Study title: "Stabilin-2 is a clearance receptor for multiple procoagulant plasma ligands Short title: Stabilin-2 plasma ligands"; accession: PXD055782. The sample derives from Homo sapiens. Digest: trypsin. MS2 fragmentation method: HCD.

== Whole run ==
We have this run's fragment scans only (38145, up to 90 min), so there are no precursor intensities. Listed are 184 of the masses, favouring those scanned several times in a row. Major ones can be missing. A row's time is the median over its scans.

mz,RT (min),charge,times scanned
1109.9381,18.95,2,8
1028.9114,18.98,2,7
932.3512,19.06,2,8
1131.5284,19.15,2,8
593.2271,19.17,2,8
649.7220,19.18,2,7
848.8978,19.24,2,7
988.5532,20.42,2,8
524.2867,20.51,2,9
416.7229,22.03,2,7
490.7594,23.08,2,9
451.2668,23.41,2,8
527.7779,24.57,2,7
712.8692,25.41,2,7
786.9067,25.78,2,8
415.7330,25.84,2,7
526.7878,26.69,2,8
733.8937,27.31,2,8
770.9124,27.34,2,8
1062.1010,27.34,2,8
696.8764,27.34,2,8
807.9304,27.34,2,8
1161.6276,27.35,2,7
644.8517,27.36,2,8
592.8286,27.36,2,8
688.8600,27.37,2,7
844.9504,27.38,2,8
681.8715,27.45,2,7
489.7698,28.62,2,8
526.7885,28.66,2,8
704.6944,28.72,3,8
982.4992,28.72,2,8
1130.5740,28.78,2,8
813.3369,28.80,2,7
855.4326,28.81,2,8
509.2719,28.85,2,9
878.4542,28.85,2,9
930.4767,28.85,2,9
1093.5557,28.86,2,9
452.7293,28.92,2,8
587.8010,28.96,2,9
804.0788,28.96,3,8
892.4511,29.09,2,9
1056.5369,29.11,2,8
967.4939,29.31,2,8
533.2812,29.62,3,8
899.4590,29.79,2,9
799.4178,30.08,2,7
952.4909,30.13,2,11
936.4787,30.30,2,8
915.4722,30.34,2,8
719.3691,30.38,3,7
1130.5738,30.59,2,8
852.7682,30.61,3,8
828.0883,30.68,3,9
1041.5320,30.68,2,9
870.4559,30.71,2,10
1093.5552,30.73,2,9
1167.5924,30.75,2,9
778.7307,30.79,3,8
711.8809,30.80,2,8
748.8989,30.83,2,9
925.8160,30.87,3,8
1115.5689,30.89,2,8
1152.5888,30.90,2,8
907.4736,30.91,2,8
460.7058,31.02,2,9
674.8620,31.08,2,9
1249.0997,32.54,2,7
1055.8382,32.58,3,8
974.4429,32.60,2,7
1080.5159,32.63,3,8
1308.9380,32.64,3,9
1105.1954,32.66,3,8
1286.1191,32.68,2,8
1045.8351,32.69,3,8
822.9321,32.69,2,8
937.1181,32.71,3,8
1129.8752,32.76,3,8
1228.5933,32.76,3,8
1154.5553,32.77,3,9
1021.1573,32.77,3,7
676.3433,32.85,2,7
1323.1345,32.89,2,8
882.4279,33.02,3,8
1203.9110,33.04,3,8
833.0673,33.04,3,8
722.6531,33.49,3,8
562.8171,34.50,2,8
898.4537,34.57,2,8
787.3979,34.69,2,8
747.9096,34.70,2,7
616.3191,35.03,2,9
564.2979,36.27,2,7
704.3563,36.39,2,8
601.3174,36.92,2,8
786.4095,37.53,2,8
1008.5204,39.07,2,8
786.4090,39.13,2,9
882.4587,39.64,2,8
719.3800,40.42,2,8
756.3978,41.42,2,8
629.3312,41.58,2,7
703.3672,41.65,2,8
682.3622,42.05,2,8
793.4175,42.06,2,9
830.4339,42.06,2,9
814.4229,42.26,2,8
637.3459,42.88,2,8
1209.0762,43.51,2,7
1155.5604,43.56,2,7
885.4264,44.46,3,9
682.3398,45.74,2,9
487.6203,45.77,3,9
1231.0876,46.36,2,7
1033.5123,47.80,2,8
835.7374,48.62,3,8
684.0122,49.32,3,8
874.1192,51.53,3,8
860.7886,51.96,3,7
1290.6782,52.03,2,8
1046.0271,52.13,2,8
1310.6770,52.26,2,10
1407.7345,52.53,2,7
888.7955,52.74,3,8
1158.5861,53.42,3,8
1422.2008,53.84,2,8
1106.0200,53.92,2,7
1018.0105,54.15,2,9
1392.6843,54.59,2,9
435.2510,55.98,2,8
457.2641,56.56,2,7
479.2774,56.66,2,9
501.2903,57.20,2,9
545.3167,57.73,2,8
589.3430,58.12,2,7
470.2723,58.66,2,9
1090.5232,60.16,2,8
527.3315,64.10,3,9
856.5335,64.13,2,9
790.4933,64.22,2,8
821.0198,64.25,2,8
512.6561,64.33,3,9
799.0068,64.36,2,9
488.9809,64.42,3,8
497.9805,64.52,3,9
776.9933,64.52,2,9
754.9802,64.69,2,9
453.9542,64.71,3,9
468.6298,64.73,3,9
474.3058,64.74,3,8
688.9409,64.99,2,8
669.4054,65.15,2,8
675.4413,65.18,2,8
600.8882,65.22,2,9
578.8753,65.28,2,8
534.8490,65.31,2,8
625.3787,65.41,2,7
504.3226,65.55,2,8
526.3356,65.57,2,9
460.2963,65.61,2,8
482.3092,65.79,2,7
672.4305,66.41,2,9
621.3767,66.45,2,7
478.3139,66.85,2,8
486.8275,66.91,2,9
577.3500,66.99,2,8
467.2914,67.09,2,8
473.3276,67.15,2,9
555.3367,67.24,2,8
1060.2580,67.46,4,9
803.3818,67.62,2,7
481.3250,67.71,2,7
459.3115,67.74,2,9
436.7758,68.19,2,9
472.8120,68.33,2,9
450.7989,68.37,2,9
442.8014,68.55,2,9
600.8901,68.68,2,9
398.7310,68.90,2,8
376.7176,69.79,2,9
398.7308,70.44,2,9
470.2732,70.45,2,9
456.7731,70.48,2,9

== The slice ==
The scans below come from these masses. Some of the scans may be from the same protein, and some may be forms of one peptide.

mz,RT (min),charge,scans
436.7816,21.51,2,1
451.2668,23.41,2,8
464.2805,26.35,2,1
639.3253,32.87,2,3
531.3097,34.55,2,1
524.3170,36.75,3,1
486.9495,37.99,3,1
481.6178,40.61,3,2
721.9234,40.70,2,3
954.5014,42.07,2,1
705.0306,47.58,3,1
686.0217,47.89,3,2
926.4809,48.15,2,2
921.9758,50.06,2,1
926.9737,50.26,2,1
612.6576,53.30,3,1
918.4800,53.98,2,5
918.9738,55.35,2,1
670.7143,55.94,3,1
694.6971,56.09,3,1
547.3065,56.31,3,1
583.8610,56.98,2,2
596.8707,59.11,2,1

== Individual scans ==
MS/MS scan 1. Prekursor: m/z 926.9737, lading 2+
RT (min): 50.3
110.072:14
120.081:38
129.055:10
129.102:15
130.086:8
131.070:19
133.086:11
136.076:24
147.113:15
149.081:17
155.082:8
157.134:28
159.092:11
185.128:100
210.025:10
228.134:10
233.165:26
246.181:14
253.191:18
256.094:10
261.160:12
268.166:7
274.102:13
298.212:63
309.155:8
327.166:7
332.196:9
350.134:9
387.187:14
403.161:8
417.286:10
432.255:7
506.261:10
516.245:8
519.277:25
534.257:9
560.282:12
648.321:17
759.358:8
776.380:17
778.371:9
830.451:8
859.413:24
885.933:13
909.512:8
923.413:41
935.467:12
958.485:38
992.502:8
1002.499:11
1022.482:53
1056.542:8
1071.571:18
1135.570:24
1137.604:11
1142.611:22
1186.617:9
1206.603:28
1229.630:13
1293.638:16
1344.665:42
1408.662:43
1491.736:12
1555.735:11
Best match: LALFN(deam)SAIVM(ox)QESGEVK, probability 99%
Source protein: Protein O-mannosyl-transferase TMTC3 (TMTC3, Q6ZXV5)
Fragment annotation: 147.113 = y1, 246.181 = y2, 519.277 = y5, 648.321 = y6, 776.380 = y7, 923.413 = y8, 1022.482 = y9, 1135.570 = y10, 1206.603 = y11, 1293.638 = y12, 1408.662 = y13, 1555.735 = y14, 778.371 = y14^2, 185.128 = b2, 298.212 = b3, 129.102 = y1-H2O, 130.086 = y1-NH3, 759.358 = y7-NH3, 859.413 = y8-CH4SO, 958.485 = y9-CH4SO, 1071.571 = y10-CH4SO, 1142.611 = y11-CH4SO, 1229.630 = y12-CH4SO, 1344.665 = y13-CH4SO, 1491.736 = y14-CH4SO, 157.134 = a2, 233.165 = LF-CO internal, 256.094 = N(deam)SA-H2O internal, 261.160 = LF internal, 274.102 = N(deam)SA internal, 332.196 = ALF internal, 350.134 = FN(deam)S internal, 387.187 = N(deam)SAI internal, 120.081 = immonium F

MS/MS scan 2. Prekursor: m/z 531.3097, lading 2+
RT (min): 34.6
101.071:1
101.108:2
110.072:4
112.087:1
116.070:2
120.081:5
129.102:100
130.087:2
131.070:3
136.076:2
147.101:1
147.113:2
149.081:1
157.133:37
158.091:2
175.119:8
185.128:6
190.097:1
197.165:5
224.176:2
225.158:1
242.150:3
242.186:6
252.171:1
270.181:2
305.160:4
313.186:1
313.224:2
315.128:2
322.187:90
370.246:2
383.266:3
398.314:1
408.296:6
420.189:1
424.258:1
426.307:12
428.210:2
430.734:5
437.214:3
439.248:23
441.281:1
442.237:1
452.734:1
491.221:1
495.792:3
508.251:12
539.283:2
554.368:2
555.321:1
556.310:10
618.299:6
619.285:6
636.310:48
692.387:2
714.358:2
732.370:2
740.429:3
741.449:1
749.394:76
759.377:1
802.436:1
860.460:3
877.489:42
Best match: AIKLQADFR, probability 99%
Source protein: Protein O-mannosyl-transferase TMTC3 (TMTC3, Q6ZXV5)
Fragment annotation: 175.119 = y1, 322.187 = y2, 437.214 = y3, 508.251 = y4, 636.310 = y5, 749.394 = y6, 877.489 = y7, 439.248 = y7^2, 495.792 = y8^2, 185.128 = b2, 313.224 = b3, 426.307 = b4, 554.368 = b5, 740.429 = b7, 158.091 = y1-NH3, 305.160 = y2-NH3, 420.189 = y3-NH3, 491.221 = y4-NH3, 618.299 = y5-H2O, 619.285 = y5-NH3, 732.370 = y6-NH3, 860.460 = y7-NH3, 430.734 = y7-NH3^2, 408.296 = b4-H2O, 157.133 = a2, 398.314 = a4, 242.150 = LQ internal, 242.186 = IK internal, 313.186 = LQA internal, 315.128 = QAD internal, 370.246 = KLQ internal, 441.281 = KLQA internal, 101.071 = immonium Q, 101.108 = immonium K, 112.087 = immonium R-NH3, 120.081 = immonium F

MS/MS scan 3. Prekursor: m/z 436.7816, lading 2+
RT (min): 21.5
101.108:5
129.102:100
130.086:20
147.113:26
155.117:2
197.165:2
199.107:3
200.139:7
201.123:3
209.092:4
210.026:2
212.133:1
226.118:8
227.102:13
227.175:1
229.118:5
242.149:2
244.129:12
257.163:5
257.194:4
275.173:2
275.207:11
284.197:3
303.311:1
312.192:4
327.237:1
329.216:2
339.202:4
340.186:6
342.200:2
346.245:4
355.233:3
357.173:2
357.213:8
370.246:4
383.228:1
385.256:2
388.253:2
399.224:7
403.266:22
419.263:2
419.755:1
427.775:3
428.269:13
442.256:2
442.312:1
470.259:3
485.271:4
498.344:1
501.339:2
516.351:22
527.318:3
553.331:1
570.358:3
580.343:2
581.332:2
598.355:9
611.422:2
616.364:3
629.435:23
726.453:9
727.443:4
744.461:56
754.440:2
Best match: KDILGAKK, probability 99%
Source protein: Protein O-mannosyl-transferase TMTC3 (TMTC3, Q6ZXV5)
Fragment annotation: 147.113 = y1, 275.207 = y2, 346.245 = y3, 403.266 = y4, 516.351 = y5, 629.435 = y6, 744.461 = y7, 244.129 = b2, 357.213 = b3, 527.318 = b5, 598.355 = b6, 726.453 = b7, 129.102 = y1-H2O, 130.086 = y1-NH3, 385.256 = y4-H2O, 226.118 = b2-H2O, 227.102 = b2-NH3, 339.202 = b3-H2O, 340.186 = b3-NH3, 580.343 = b6-H2O, 581.332 = b6-NH3, 101.108 = a1, 329.216 = a3, 570.358 = a6, 427.775 = precursor-H2O^2, 428.269 = precursor-NH3^2, 200.139 = AK internal, 201.123 = DI-CO internal, 227.175 = IL internal, 229.118 = DI internal, 242.149 = LGA internal, 257.163 = GAK internal, 284.197 = ILG internal, 342.200 = DIL internal, 355.233 = ILGA internal, 370.246 = LGAK internal, 399.224 = DILG internal

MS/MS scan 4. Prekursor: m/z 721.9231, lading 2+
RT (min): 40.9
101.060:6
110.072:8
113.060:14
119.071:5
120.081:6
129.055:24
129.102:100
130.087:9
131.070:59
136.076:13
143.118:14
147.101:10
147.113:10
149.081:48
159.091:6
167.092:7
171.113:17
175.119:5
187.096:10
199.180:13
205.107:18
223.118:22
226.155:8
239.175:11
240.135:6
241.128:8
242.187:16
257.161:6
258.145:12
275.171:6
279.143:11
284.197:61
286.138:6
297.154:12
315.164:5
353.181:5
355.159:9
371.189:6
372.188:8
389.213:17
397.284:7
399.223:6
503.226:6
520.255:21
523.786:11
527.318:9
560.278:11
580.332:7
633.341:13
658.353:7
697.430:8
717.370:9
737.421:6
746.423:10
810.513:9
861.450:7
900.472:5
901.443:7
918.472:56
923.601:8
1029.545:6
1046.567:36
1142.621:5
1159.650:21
Best match: GLILKGDILMNQK, probability 99%
Source protein: Protein O-mannosyl-transferase TMTC3 (TMTC3, Q6ZXV5)
Fragment annotation: 147.113 = y1, 275.171 = y2, 389.213 = y3, 520.255 = y4, 633.341 = y5, 746.423 = y6, 861.450 = y7, 918.472 = y8, 1046.567 = y9, 523.786 = y9^2, 1159.650 = y10, 580.332 = y10^2, 171.113 = b2, 284.197 = b3, 397.284 = b4, 697.430 = b7, 810.513 = b8, 923.601 = b9, 129.102 = y1-H2O, 130.087 = y1-NH3, 257.161 = y2-H2O, 258.145 = y2-NH3, 372.188 = y3-NH3, 503.226 = y4-NH3, 900.472 = y8-H2O, 901.443 = y8-NH3, 1029.545 = y9-NH3, 1142.621 = y10-NH3, 143.118 = a2, 242.187 = LK internal, 286.138 = GDI internal, 399.223 = GDIL internal

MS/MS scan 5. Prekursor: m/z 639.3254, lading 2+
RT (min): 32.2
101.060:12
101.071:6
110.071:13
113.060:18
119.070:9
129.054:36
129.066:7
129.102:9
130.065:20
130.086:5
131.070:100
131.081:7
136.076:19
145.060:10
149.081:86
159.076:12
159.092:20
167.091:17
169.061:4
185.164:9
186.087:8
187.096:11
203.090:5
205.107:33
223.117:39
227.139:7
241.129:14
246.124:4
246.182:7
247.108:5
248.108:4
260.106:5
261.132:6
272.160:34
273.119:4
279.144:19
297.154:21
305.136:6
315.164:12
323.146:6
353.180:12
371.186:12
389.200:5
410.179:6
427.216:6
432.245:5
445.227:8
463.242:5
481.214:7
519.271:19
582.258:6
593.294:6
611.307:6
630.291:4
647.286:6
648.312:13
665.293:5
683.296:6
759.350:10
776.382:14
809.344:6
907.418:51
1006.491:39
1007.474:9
Compared with scan 1, the neutral mass is about 575.30 Da lighter. Shared peaks include that scan's y2, y5, y6 and y7.
Best match: SAIVMQESGEVK, probability 99%
Source protein: Protein O-mannosyl-transferase TMTC3 (TMTC3, Q6ZXV5)
Fragment annotation: 246.182 = y2, 432.245 = y4, 519.271 = y5, 648.312 = y6, 776.382 = y7, 907.418 = y8, 1006.491 = y9, 159.076 = b2, 272.160 = b3, 129.102 = y1-H2O, 130.086 = y1-NH3, 759.350 = y7-NH3, 131.081 = a2, 101.071 = immonium Q

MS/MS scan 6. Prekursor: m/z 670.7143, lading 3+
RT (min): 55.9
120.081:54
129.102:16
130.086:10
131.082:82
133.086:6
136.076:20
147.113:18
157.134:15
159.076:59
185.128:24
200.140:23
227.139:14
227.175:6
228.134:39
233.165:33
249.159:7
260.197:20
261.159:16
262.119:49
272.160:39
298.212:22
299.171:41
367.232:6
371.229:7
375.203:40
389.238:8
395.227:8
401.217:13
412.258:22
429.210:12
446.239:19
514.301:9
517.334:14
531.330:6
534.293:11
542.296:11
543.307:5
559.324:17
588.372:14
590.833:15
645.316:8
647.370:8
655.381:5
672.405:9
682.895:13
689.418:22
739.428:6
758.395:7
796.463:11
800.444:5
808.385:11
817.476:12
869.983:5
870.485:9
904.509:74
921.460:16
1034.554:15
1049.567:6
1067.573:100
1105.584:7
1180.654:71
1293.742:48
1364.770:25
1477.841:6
Best match: SALFNLALLYSQTAKELK, probability 99%
Source protein: Protein O-mannosyl-transferase TMTC3 (TMTC3, Q6ZXV5)
Fragment annotation: 147.113 = y1, 260.197 = y2, 389.238 = y3, 517.334 = y4, 588.372 = y5, 689.418 = y6, 817.476 = y7, 904.509 = y8, 1067.573 = y9, 534.293 = y9^2, 1180.654 = y10, 590.833 = y10^2, 1293.742 = y11, 647.370 = y11^2, 1364.770 = y12, 682.895 = y12^2, 739.428 = y13^2, 796.463 = y14^2, 869.983 = y15^2, 159.076 = b2, 272.160 = b3, 129.102 = y1-H2O, 130.086 = y1-NH3, 371.229 = y3-H2O, 800.444 = y7-NH3, 1049.567 = y9-H2O, 401.217 = b4-H2O, 131.082 = a2, 157.134 = AL-CO internal, 185.128 = AL internal, 200.140 = AK internal, 227.175 = LL internal, 228.134 = NL internal, 233.165 = LF-CO internal, 261.159 = LF internal, 262.119 = FN internal, 298.212 = LAL internal, 299.171 = NLA internal, 375.203 = LFN internal, 412.258 = NLAL internal, 446.239 = ALFN internal, 120.081 = immonium F, 136.076 = immonium Y, 870.485 = y15^2+i

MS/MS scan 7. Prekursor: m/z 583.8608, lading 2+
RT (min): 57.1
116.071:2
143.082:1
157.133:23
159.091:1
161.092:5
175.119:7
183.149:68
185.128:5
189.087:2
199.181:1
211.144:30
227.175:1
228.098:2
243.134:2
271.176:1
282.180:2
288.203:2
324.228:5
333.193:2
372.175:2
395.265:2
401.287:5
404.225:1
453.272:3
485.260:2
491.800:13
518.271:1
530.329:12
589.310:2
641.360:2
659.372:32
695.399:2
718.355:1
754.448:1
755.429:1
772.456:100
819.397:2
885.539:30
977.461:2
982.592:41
Best match: ALPILEELLR, probability 99%
Source protein: Protein O-mannosyl-transferase TMTC3 (TMTC3, Q6ZXV5)
Fragment annotation: 175.119 = y1, 288.203 = y2, 401.287 = y3, 530.329 = y4, 659.372 = y5, 772.456 = y6, 885.539 = y7, 982.592 = y8, 491.800 = y8^2, 185.128 = b2, 282.180 = b3, 395.265 = b4, 271.176 = y2-NH3, 641.360 = y5-H2O, 754.448 = y6-H2O, 755.429 = y6-NH3, 157.133 = a2, 183.149 = LP-CO internal, 199.181 = IL-CO internal, 211.144 = LP internal, 227.175 = IL internal, 243.134 = LE internal, 324.228 = LPI internal, 372.175 = LEE internal, 453.272 = PILE internal, 485.260 = ILEE internal, 695.399 = PILEEL internal

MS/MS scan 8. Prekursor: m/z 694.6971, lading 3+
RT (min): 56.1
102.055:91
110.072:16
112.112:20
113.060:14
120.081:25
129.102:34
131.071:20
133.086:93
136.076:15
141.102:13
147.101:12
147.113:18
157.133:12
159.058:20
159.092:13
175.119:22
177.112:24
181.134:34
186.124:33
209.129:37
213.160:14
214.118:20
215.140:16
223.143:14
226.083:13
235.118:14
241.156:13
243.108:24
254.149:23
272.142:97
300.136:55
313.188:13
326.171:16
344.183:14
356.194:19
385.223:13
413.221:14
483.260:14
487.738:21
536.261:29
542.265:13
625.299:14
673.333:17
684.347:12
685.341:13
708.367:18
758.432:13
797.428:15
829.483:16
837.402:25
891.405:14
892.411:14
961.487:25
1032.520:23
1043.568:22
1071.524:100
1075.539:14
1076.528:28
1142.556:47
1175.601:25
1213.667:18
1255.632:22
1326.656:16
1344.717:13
Best match: (+26)-C(cam)LLETLALAPHEEYIQR, probability 90%
Source protein: Protein O-mannosyl-transferase TMTC3 (TMTC3, Q6ZXV5)
Fragment annotation: 175.119 = y1, 708.367 = y5, 837.402 = y6, 487.738 = y7^2, 1071.524 = y8, 536.261 = y8^2, 1142.556 = y9, 1255.632 = y10, 1326.656 = y11, 300.136 = b2, 413.221 = b3, 542.265 = b4, 625.299 = b5-H2O, 159.058 = a1, 272.142 = a2, 385.223 = a3, 326.171 = LET-H2O internal, 344.183 = LET internal, 102.055 = immonium E, 110.072 = immonium H, 136.076 = immonium Y

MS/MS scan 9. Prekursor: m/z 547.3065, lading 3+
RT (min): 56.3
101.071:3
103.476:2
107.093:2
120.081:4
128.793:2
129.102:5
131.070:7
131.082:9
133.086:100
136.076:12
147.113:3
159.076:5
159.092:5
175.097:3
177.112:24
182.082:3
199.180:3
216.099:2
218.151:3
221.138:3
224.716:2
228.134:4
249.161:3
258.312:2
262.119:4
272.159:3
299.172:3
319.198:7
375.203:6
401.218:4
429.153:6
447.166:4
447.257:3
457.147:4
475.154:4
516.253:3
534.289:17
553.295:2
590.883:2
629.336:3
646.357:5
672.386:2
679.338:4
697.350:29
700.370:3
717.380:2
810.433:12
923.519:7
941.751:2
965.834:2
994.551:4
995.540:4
Compared with scan 6, the neutral mass is about 370.22 Da lighter. Shared peaks include that scan's b2, b3 and y1. Shifted by that mass: scan 6's y5 to 218.151 (y2 here), y6 to 319.198 (y3 here), y7 to 447.257 (y4 here), y8 to 534.289 (y5 here), y9 to 697.350 (y6 here).
Best match: SALFNLALLYSQTAK, probability 99%
Source protein: Protein O-mannosyl-transferase TMTC3 (TMTC3, Q6ZXV5)
Fragment annotation: 147.113 = y1, 218.151 = y2, 319.198 = y3, 447.257 = y4, 534.289 = y5, 697.350 = y6, 810.433 = y7, 923.519 = y8, 994.551 = y9, 159.076 = b2, 272.159 = b3, 646.357 = b6, 717.380 = b7, 129.102 = y1-H2O, 679.338 = y6-H2O, 401.218 = b4-H2O, 516.253 = b5-NH3, 629.336 = b6-NH3, 700.370 = b7-NH3, 131.082 = a2, 299.172 = NLA internal, 375.203 = LFN internal, 101.071 = immonium Q, 120.081 = immonium F, 136.076 = immonium Y

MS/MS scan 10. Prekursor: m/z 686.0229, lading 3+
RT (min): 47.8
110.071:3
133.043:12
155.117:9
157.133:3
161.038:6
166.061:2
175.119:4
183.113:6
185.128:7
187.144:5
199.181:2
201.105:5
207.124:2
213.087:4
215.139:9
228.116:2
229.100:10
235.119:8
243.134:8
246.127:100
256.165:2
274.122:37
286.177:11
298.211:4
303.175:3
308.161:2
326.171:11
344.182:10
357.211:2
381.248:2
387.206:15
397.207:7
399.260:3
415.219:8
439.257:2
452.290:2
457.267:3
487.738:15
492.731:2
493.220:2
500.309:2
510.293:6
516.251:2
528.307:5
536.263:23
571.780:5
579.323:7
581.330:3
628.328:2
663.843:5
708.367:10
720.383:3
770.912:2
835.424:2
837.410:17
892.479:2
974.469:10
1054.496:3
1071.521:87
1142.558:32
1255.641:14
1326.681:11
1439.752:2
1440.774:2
Relative to scan 8, the neutral mass is about 26.02 Da lighter. The peaks in common include that scan's y5, y6, y7^2, y8, y8^2, y9, y10 and y11. Moved by the same mass: that scan's b2 to 274.122, b3 to 387.206, b4 to 516.251.
Best match: C(cam)LLETLALAPHEEYIQR, probability 99%
Source protein: Protein O-mannosyl-transferase TMTC3 (TMTC3, Q6ZXV5)
Fragment annotation: 175.119 = y1, 303.175 = y2, 579.323 = y4, 708.367 = y5, 837.410 = y6, 974.469 = y7, 487.738 = y7^2, 1071.521 = y8, 536.263 = y8^2, 1142.558 = y9, 571.780 = y9^2, 1255.641 = y10, 628.328 = y10^2, 1326.681 = y11, 663.843 = y11^2, 1439.752 = y12, 720.383 = y12^2, 770.912 = y13^2, 835.424 = y14^2, 274.122 = b2, 387.206 = b3, 516.251 = b4, 1054.496 = y8-NH3, 133.043 = a1, 246.127 = a2, 157.133 = LA-CO internal, 185.128 = LA internal, 187.144 = TL-CO internal, 207.124 = PH-CO internal, 215.139 = TL internal, 235.119 = PH internal, 243.134 = LE internal, 256.165 = ALA internal, 286.177 = TLA internal, 298.211 = LAL internal, 326.171 = LET-H2O internal, 344.182 = LET internal, 399.260 = TLAL internal, 415.219 = ETLA internal, 457.267 = LLET internal, 110.071 = immonium H

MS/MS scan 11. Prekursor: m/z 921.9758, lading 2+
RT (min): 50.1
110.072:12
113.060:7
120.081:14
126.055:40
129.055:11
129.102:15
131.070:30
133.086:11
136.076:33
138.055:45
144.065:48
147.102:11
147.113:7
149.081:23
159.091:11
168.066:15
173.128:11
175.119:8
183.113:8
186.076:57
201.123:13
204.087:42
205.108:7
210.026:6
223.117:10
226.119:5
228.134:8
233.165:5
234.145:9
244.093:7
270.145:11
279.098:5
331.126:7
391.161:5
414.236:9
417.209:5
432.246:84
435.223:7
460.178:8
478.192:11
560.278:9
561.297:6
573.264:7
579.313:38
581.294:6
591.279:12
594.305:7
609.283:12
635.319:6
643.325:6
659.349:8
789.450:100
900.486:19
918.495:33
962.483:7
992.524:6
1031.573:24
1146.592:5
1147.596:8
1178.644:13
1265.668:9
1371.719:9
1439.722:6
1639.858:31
Best match: ISSSSFIEPIFPTSK with O-linked sugar of composition HexNAc1 (+203.079 Da) (unlocalised), probability 90%
Source protein: Protein O-mannosyl-transferase TMTC3 (TMTC3, Q6ZXV5)
Fragment annotation: 147.113 = y1, 234.145 = y2, 432.246 = y4, 579.313 = y5, 789.450 = y7, 918.495 = y8, 1031.573 = y9, 1178.644 = y10, 1265.668 = y11, 1439.722 = y13, 201.123 = b2, 609.283 = b6, 129.102 = y1-H2O, 414.236 = y4-H2O, 561.297 = y5-H2O, 900.486 = y8-H2O, 183.113 = b2-H2O, 270.145 = b3-H2O, 591.279 = b6-H2O, 173.128 = a2, 581.294 = a6, 138.055 = HexNAc fragment oxonium, 144.065 = HexNAc fragment oxonium, 168.066 = HexNAc-2H2O oxonium, 186.076 = HexNAc-H2O oxonium, 204.087 = HexNAc oxonium, 1639.858 = Y0, 435.223 = SSFI internal, 120.081 = immonium F

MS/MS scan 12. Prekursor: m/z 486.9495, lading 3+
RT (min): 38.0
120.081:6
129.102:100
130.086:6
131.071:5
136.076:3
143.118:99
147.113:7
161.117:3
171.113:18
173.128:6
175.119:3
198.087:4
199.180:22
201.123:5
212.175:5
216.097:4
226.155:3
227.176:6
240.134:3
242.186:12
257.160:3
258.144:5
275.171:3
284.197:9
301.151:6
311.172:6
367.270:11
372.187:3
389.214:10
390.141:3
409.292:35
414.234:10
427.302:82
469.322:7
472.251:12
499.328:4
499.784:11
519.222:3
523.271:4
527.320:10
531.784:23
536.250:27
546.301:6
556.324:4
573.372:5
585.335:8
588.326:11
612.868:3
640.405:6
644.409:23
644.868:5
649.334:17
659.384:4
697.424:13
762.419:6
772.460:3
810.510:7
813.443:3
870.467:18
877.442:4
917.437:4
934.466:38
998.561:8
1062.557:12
Against scan 4, this peptide measures about 16.00 Da heavier. Shared peaks include that scan's b2, b3, b7, b8, y1, y2 and y3. Shifted by that mass: that scan's y4 to 536.250, y5 to 649.334, y6 to 762.419, y7 to 877.442, y8 to 934.466.
Best match: GLILKGDILM(ox)NQK, probability 99%
Source protein: Protein O-mannosyl-transferase TMTC3 (TMTC3, Q6ZXV5)
Fragment annotation: 147.113 = y1, 275.171 = y2, 389.214 = y3, 536.250 = y4, 649.334 = y5, 762.419 = y6, 877.442 = y7, 934.466 = y8, 1062.557 = y9, 531.784 = y9^2, 588.326 = y10^2, 644.868 = y11^2, 171.113 = b2, 284.197 = b3, 697.424 = b7, 810.510 = b8, 129.102 = y1-H2O, 130.086 = y1-NH3, 257.160 = y2-H2O, 258.144 = y2-NH3, 372.187 = y3-NH3, 472.251 = y4-CH4SO, 519.222 = y4-NH3, 585.335 = y5-CH4SO, 813.443 = y7-CH4SO, 870.467 = y8-CH4SO, 917.437 = y8-NH3, 998.561 = y9-CH4SO, 499.784 = y9-CH4SO^2, 523.271 = y9-NH3^2, 556.324 = y10-CH4SO^2, 612.868 = y11-CH4SO^2, 143.118 = a2, 199.180 = LI-CO internal, 227.176 = LI internal, 242.186 = LK internal, 301.151 = KGD internal, 390.141 = M(ox)NQ internal, 414.234 = LKGD internal

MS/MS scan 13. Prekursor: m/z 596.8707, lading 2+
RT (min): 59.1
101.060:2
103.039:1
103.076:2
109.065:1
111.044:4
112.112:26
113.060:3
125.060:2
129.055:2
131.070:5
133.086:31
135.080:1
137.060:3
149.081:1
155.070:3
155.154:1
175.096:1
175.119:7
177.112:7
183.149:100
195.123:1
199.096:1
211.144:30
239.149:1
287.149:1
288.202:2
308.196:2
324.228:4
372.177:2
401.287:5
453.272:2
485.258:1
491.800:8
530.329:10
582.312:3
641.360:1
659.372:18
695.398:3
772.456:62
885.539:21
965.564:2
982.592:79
Relative to scan 7, this peptide measures about 26.02 Da heavier. Recurring here: scan 7's y2, y3, y4, y5, y6, y7, y8 and y8^2. Shifted by that mass: that scan's b2 to 211.144, b3 to 308.196.
Best match: (+26)-ALPILEELLR, probability 80%
Source protein: Protein O-mannosyl-transferase TMTC3 (TMTC3, Q6ZXV5), if the peptide is right
Fragment annotation: 175.119 = y1, 288.202 = y2, 401.287 = y3, 530.329 = y4, 659.372 = y5, 772.456 = y6, 885.539 = y7, 982.592 = y8, 491.800 = y8^2, 211.144 = b2, 308.196 = b3, 641.360 = y5-H2O, 965.564 = y8-NH3, 183.149 = a2, 324.228 = LPI internal, 372.177 = LEE internal, 453.272 = PILE internal, 485.258 = ILEE internal, 582.312 = PILEE internal, 695.398 = PILEEL internal

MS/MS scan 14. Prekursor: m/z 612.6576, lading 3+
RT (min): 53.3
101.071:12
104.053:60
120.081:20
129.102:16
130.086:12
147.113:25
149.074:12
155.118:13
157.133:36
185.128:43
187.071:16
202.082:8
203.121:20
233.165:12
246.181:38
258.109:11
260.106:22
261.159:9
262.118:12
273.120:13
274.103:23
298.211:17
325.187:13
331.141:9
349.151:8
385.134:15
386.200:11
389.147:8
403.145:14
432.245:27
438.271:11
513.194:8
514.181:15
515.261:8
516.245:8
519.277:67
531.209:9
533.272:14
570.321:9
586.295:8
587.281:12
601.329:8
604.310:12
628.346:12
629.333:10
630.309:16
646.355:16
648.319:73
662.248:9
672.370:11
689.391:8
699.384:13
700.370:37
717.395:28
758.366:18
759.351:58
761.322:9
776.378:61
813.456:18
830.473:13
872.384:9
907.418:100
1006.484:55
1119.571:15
Against scan 5, this peptide measures about 558.31 Da heavier. Recurring here: scan 5's y2, y4, y5, y6, y7, y8 and y9. Moved by the same mass: scan 5's b2 to 717.395 (b7 here), b3 to 830.473 (b8 here).
Best match: LALFNSAIVMQESGEVK, probability 99%
Source protein: Protein O-mannosyl-transferase TMTC3 (TMTC3, Q6ZXV5)
Fragment annotation: 147.113 = y1, 246.181 = y2, 432.245 = y4, 519.277 = y5, 648.319 = y6, 776.378 = y7, 907.418 = y8, 1006.484 = y9, 1119.571 = y10, 185.128 = b2, 298.211 = b3, 646.355 = b6, 717.395 = b7, 830.473 = b8, 129.102 = y1-H2O, 130.086 = y1-NH3, 630.309 = y6-H2O, 758.366 = y7-H2O, 759.351 = y7-NH3, 628.346 = b6-H2O, 629.333 = b6-NH3, 699.384 = b7-H2O, 700.370 = b7-NH3, 813.456 = b8-NH3, 157.133 = a2, 187.071 = GE internal, 202.082 = NS internal, 233.165 = LF-CO internal, 258.109 = QE internal, 260.106 = MQ internal, 261.159 = LF internal, 262.118 = FN internal, 273.120 = NSA internal, 274.103 = ESG internal, 331.141 = FNS-H2O internal, 349.151 = FNS internal, 386.200 = NSAI internal, 389.147 = MQE internal, 403.145 = ESGE internal, 101.071 = immonium Q, 104.053 = immonium M, 120.081 = immonium F

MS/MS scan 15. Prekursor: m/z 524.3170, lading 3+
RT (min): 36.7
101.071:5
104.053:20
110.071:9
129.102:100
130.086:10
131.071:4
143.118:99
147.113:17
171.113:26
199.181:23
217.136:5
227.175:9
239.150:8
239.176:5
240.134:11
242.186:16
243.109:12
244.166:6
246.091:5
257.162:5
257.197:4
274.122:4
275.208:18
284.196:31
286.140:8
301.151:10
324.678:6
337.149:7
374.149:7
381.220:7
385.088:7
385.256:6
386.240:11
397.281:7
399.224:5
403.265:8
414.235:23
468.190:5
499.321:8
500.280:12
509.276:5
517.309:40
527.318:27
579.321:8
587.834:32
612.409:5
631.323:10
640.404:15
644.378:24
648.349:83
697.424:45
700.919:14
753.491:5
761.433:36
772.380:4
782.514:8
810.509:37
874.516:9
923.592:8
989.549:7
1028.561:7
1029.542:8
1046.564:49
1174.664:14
Compared with scan 4, the neutral mass is about 128.10 Da heavier. The peaks in common include scan 4's b2, b3, b4, b7, b8, b9 and y1. Moved by the same mass: scan 4's y2 to 403.265 (y3 here), y3 to 517.309 (y4 here), y4 to 648.349 (y5 here), y5 to 761.433 (y6 here), y6 to 874.516 (y7 here).
Best match: GLILKGDILMNQKK, probability 99%
Source protein: Protein O-mannosyl-transferase TMTC3 (TMTC3, Q6ZXV5)
Fragment annotation: 147.113 = y1, 275.208 = y2, 403.265 = y3, 517.309 = y4, 648.349 = y5, 324.678 = y5^2, 761.433 = y6, 381.220 = y6^2, 874.516 = y7, 989.549 = y8, 1046.564 = y9, 1174.664 = y10, 587.834 = y10^2, 644.378 = y11^2, 700.919 = y12^2, 171.113 = b2, 284.196 = b3, 397.281 = b4, 697.424 = b7, 810.509 = b8, 923.592 = b9, 129.102 = y1-H2O, 130.086 = y1-NH3, 257.197 = y2-H2O, 385.256 = y3-H2O, 386.240 = y3-NH3, 500.280 = y4-NH3, 631.323 = y5-NH3, 1028.561 = y9-H2O, 1029.542 = y9-NH3, 579.321 = y10-NH3^2, 143.118 = a2, 782.514 = a8, 199.181 = LI-CO internal, 227.175 = LI internal, 242.186 = LK internal, 243.109 = NQ internal, 246.091 = MN internal, 257.162 = QK internal, 286.140 = GDI internal, 301.151 = KGD internal, 374.149 = MNQ internal, 399.224 = GDIL internal, 414.235 = LKGD internal, 101.071 = immonium Q, 104.053 = immonium M

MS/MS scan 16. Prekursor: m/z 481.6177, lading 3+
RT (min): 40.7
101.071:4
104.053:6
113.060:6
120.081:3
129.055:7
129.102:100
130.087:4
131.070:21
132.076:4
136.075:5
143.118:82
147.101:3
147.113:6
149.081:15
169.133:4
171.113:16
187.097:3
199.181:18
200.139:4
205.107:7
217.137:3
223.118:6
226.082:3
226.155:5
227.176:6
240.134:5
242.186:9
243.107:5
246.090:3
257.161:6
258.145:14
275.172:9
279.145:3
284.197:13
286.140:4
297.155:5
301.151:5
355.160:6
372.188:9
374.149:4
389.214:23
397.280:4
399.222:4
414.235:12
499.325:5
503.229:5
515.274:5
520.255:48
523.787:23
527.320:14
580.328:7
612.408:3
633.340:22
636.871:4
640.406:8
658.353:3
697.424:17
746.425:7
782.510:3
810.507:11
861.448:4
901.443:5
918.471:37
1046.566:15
Same neutral mass as scan 4, in a different charge state and at about the same time. Shared peaks include scan 4's y4, y5, y6, y7, y8, y9, y9^2 and y10^2.
Best match: GLILKGDILMNQK, probability 99%
Source protein: Protein O-mannosyl-transferase TMTC3 (TMTC3, Q6ZXV5)
Fragment annotation: 147.113 = y1, 275.172 = y2, 389.214 = y3, 520.255 = y4, 633.340 = y5, 746.425 = y6, 861.448 = y7, 918.471 = y8, 1046.566 = y9, 523.787 = y9^2, 580.328 = y10^2, 636.871 = y11^2, 171.113 = b2, 284.197 = b3, 397.280 = b4, 697.424 = b7, 810.507 = b8, 129.102 = y1-H2O, 130.087 = y1-NH3, 257.161 = y2-H2O, 258.145 = y2-NH3, 372.188 = y3-NH3, 503.229 = y4-NH3, 901.443 = y8-NH3, 515.274 = y9-NH3^2, 143.118 = a2, 782.510 = a8, 199.181 = LI-CO internal, 227.176 = LI internal, 242.186 = LK internal, 243.107 = NQ internal, 246.090 = MN internal, 286.140 = GDI internal, 301.151 = KGD internal, 374.149 = MNQ internal, 399.222 = GDIL internal, 414.235 = LKGD internal, 101.071 = immonium Q, 104.053 = immonium M

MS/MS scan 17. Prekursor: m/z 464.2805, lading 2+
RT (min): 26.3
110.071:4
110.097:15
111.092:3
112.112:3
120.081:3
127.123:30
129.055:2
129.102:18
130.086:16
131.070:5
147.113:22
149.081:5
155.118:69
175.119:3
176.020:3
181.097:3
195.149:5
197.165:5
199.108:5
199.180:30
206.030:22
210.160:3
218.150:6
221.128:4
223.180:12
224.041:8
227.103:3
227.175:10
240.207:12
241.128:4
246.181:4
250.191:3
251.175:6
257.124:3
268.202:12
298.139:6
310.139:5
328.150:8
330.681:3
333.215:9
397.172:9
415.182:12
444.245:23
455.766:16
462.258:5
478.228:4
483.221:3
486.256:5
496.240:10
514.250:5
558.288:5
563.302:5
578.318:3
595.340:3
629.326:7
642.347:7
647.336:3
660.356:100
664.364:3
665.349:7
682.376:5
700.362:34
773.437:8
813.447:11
Best match: (+26)-KIPTESVK, probability 90%
Source protein: Protein O-mannosyl-transferase TMTC3 (TMTC3, Q6ZXV5)
Fragment annotation: 147.113 = y1, 246.181 = y2, 333.215 = y3, 462.258 = y4, 563.302 = y5, 660.356 = y6, 330.681 = y6^2, 773.437 = y7, 155.118 = b1, 268.202 = b2, 595.340 = b5, 682.376 = b6, 129.102 = y1-H2O, 130.086 = y1-NH3, 444.245 = y4-H2O, 642.347 = y6-H2O, 250.191 = b2-H2O, 251.175 = b2-NH3, 578.318 = b5-NH3, 664.364 = b6-H2O, 665.349 = b6-NH3, 127.123 = a1, 240.207 = a2, 455.766 = precursor-NH3^2, 181.097 = PT-H2O internal, 199.108 = PT internal, 310.139 = PTE-H2O internal, 328.150 = PTE internal, 415.182 = PTES internal, 514.250 = PTESV internal

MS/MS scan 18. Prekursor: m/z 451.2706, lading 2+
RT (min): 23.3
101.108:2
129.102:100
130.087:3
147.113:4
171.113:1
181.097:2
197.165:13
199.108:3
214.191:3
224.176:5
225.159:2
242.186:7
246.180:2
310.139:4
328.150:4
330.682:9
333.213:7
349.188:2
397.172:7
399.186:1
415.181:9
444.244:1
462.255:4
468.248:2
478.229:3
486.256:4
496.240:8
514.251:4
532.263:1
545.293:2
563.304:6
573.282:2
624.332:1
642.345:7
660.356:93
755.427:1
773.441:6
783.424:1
Relative to scan 17, this peptide measures about 26.02 Da lighter. Shared peaks include scan 17's y1, y2, y3, y4, y5, y6, y6^2 and y7. Moved by the same mass: that scan's b2 to 242.186.
Best match: KIPTESVK, probability 99%
Source protein: Protein O-mannosyl-transferase TMTC3 (TMTC3, Q6ZXV5)
Fragment annotation: 147.113 = y1, 246.180 = y2, 333.213 = y3, 462.255 = y4, 563.304 = y5, 660.356 = y6, 330.682 = y6^2, 773.441 = y7, 242.186 = b2, 755.427 = b7, 129.102 = y1-H2O, 130.087 = y1-NH3, 444.244 = y4-H2O, 545.293 = y5-H2O, 642.345 = y6-H2O, 224.176 = b2-H2O, 225.159 = b2-NH3, 101.108 = a1, 214.191 = a2, 171.113 = PT-CO internal, 181.097 = PT-H2O internal, 199.108 = PT internal, 310.139 = PTE-H2O internal, 328.150 = PTE internal, 415.181 = PTES internal, 514.251 = PTESV internal

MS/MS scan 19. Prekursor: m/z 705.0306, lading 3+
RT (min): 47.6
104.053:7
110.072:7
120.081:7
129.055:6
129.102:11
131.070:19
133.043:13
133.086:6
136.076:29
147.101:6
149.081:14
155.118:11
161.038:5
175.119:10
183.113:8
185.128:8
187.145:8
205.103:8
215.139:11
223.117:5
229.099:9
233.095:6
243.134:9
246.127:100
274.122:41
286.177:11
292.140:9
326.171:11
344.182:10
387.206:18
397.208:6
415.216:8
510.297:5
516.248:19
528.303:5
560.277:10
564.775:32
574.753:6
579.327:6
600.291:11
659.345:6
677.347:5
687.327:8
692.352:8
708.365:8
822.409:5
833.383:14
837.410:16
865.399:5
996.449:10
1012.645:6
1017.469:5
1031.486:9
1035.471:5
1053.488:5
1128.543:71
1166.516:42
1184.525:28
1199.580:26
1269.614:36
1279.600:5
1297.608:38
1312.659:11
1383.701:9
Relative to scan 10, the neutral mass is about 57.02 Da heavier. Shared peaks include scan 10's b2, b3, b4, y1, y4, y5 and y6. Shifted by that mass, divided by the ion's charge: scan 10's y7 to 1031.486, y8 to 1128.543, y8^2 to 564.775, y9 to 1199.580, y9^2 to 600.291.
Best match: C(cam)LLETLALAPH(cam)EEYIQR, probability 90%
Source protein: Protein O-mannosyl-transferase TMTC3 (TMTC3, Q6ZXV5)
Fragment annotation: 175.119 = y1, 579.327 = y4, 708.365 = y5, 837.410 = y6, 1031.486 = y7, 1128.543 = y8, 564.775 = y8^2, 1199.580 = y9, 600.291 = y9^2, 1312.659 = y10, 1383.701 = y11, 692.352 = y11^2, 274.122 = b2, 387.206 = b3, 516.248 = b4, 133.043 = a1, 246.127 = a2, 185.128 = LA internal, 187.145 = TL-CO internal, 215.139 = TL internal, 243.134 = LE internal, 286.177 = TLA internal, 292.140 = PH(cam) internal, 326.171 = LET-H2O internal, 344.182 = LET internal, 415.216 = ETLA internal, 110.072 = immonium H, 136.076 = immonium Y

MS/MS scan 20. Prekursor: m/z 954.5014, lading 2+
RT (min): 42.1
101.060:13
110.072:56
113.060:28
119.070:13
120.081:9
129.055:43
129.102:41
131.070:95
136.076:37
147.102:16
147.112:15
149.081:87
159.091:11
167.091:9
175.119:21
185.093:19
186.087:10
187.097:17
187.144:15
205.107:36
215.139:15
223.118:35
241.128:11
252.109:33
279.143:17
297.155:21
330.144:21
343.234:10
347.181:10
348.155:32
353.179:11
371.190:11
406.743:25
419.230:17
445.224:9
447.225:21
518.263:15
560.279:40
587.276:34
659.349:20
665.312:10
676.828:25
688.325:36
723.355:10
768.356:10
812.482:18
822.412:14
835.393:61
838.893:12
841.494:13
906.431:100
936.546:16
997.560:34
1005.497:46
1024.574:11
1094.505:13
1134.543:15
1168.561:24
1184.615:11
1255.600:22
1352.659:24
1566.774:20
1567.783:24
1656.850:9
Best match: no confident match

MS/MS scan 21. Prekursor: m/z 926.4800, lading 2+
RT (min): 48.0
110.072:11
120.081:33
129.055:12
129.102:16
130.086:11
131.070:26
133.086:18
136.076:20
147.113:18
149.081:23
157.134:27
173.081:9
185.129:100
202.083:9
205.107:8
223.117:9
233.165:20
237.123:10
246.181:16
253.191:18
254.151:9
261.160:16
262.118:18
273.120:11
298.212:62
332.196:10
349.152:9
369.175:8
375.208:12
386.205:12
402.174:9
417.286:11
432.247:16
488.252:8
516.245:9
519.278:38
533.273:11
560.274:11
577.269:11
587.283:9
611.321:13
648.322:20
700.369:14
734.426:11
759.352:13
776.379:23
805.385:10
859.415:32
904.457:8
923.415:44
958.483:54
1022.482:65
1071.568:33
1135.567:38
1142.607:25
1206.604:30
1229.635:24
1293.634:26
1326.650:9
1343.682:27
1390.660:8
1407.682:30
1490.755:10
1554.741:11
Relative to scan 1, the neutral mass is about 0.99 Da lighter. Recurring here: that scan's y5, y6, y7, y8, y9, y10, y11 and y12. Moved by the same mass: that scan's y13 to 1407.682, y14 to 1554.741.
Best match: LALFNSAIVM(ox)QESGEVK, probability 99%
Source protein: Protein O-mannosyl-transferase TMTC3 (TMTC3, Q6ZXV5)
Fragment annotation: 147.113 = y1, 246.181 = y2, 432.247 = y4, 519.278 = y5, 648.322 = y6, 776.379 = y7, 923.415 = y8, 1022.482 = y9, 1135.567 = y10, 1206.604 = y11, 1293.634 = y12, 1407.682 = y13, 1554.741 = y14, 185.129 = b2, 298.212 = b3, 129.102 = y1-H2O, 130.086 = y1-NH3, 759.352 = y7-NH3, 859.415 = y8-CH4SO, 958.483 = y9-CH4SO, 1071.568 = y10-CH4SO, 1142.607 = y11-CH4SO, 1229.635 = y12-CH4SO, 1343.682 = y13-CH4SO, 1390.660 = y13-NH3, 1490.755 = y14-CH4SO, 700.369 = b7-NH3, 157.134 = a2, 202.083 = NS internal, 233.165 = LF-CO internal, 261.160 = LF internal, 262.118 = FN internal, 273.120 = NSA internal, 332.196 = ALF internal, 349.152 = FNS internal, 386.205 = NSAI internal, 488.252 = IVM(ox)Q internal, 120.081 = immonium F

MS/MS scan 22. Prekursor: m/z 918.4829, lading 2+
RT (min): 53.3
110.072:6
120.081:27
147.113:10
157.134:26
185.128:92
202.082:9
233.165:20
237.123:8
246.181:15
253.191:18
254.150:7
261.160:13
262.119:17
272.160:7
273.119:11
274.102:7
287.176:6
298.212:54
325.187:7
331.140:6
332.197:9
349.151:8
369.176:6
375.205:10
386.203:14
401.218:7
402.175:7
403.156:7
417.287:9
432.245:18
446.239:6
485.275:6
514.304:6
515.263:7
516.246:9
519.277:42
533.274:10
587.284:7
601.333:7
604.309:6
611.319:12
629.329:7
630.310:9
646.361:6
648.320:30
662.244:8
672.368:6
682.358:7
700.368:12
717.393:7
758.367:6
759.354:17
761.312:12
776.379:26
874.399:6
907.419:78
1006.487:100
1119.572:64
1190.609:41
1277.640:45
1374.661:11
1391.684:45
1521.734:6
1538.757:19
Same neutral mass as scan 14, in a different charge state and at about the same time. Recurring here: that scan's y2, y4, y5, y6, y7, y8, y9 and y10.
Best match: LALFNSAIVMQESGEVK, probability 99%
Source protein: Protein O-mannosyl-transferase TMTC3 (TMTC3, Q6ZXV5)
Fragment annotation: 147.113 = y1, 246.181 = y2, 432.245 = y4, 519.277 = y5, 648.320 = y6, 776.379 = y7, 907.419 = y8, 1006.487 = y9, 1119.572 = y10, 1190.609 = y11, 1277.640 = y12, 1391.684 = y13, 1538.757 = y14, 185.128 = b2, 298.212 = b3, 646.361 = b6, 717.393 = b7, 630.310 = y6-H2O, 758.367 = y7-H2O, 759.354 = y7-NH3, 1374.661 = y13-NH3, 1521.734 = y14-NH3, 629.329 = b6-NH3, 700.368 = b7-NH3, 157.134 = a2, 202.082 = NS internal, 233.165 = LF-CO internal, 254.150 = SAI-H2O internal, 261.160 = LF internal, 262.119 = FN internal, 272.160 = SAI internal, 273.119 = NSA internal, 274.102 = ESG internal, 331.140 = FNS-H2O internal, 332.197 = ALF internal, 349.151 = FNS internal, 375.205 = LFN internal, 386.203 = NSAI internal, 446.239 = ALFN internal, 120.081 = immonium F

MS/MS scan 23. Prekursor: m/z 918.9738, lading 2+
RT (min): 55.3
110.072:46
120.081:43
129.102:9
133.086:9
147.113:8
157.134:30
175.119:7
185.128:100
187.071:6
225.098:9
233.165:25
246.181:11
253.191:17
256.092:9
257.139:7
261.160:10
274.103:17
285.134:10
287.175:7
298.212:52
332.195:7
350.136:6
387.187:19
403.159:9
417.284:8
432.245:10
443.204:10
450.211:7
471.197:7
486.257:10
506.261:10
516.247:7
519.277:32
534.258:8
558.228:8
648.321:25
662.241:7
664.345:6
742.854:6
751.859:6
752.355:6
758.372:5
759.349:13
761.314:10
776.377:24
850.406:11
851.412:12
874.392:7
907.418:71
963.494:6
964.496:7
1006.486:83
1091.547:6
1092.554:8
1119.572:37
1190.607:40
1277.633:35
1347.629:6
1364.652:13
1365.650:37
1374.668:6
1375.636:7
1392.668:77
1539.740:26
Relative to scan 22, this peptide measures about 0.98 Da heavier. Recurring here: that scan's y5, y6, y7, y8, y9, y10, y11 and y12. Moved by the same mass: that scan's y13 to 1392.668, y14 to 1539.740.
Best match: LALFN(deam)SAIVMQESGEVK, probability 99%
Source protein: Protein O-mannosyl-transferase TMTC3 (TMTC3, Q6ZXV5)
Fragment annotation: 147.113 = y1, 246.181 = y2, 432.245 = y4, 519.277 = y5, 648.321 = y6, 776.377 = y7, 907.418 = y8, 1006.486 = y9, 1119.572 = y10, 1190.607 = y11, 1277.633 = y12, 1392.668 = y13, 1539.740 = y14, 185.128 = b2, 298.212 = b3, 129.102 = y1-H2O, 758.372 = y7-H2O, 759.349 = y7-NH3, 1374.668 = y13-H2O, 1375.636 = y13-NH3, 157.134 = a2, 187.071 = GE internal, 233.165 = LF-CO internal, 256.092 = N(deam)SA-H2O internal, 261.160 = LF internal, 274.103 = N(deam)SA internal, 332.195 = ALF internal, 350.136 = FN(deam)S internal, 387.187 = N(deam)SAI internal, 120.081 = immonium F

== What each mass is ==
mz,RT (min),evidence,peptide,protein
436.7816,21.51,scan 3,KDILGAKK,TMTC3
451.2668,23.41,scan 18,KIPTESVK,TMTC3
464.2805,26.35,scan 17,(+26)-KIPTESVK,TMTC3
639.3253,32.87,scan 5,SAIVMQESGEVK,TMTC3
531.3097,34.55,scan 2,AIKLQADFR,TMTC3
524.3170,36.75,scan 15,GLILKGDILMNQKK,TMTC3
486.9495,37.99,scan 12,GLILKGDILM(ox)NQK,TMTC3
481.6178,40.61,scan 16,GLILKGDILMNQK,TMTC3
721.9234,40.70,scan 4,GLILKGDILMNQK,TMTC3
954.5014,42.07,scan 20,unknown,-
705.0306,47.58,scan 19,C(cam)LLETLALAPH(cam)EEYIQR,TMTC3
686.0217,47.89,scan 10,C(cam)LLETLALAPHEEYIQR,TMTC3
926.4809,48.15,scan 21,LALFNSAIVM(ox)QESGEVK,TMTC3
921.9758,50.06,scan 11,"ISSSSFIEPIFPTSK and O-linked sugar of composition HexNAc1 (+203.079 Da), position not fixed by the fragments",TMTC3
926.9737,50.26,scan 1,LALFN(deam)SAIVM(ox)QESGEVK,TMTC3
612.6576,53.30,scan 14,LALFNSAIVMQESGEVK,TMTC3
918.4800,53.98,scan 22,LALFNSAIVMQESGEVK,TMTC3
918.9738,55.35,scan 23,LALFN(deam)SAIVMQESGEVK,TMTC3
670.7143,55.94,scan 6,SALFNLALLYSQTAKELK,TMTC3
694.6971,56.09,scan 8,(+26)-C(cam)LLETLALAPHEEYIQR,TMTC3
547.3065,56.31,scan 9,SALFNLALLYSQTAK,TMTC3
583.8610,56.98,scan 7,ALPILEELLR,TMTC3
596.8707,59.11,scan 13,(+26)-ALPILEELLR (uncertain),"TMTC3, if the peptide is right"

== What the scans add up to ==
- Scans 1, 2, 3, 4, 5, 6, 7, 8, 9, 10, 11, 12, 14, 15, 16, 17, 18, 19, 21, 22 and 23: 12 peptides of Protein O-mannosyl-transferase TMTC3 (TMTC3, Q6ZXV5). These scans cover residues 633-649, 695-731, 739-759, 794-810, 819-833 and 841-848 of its 915 residues. Scan 13 may belong here too.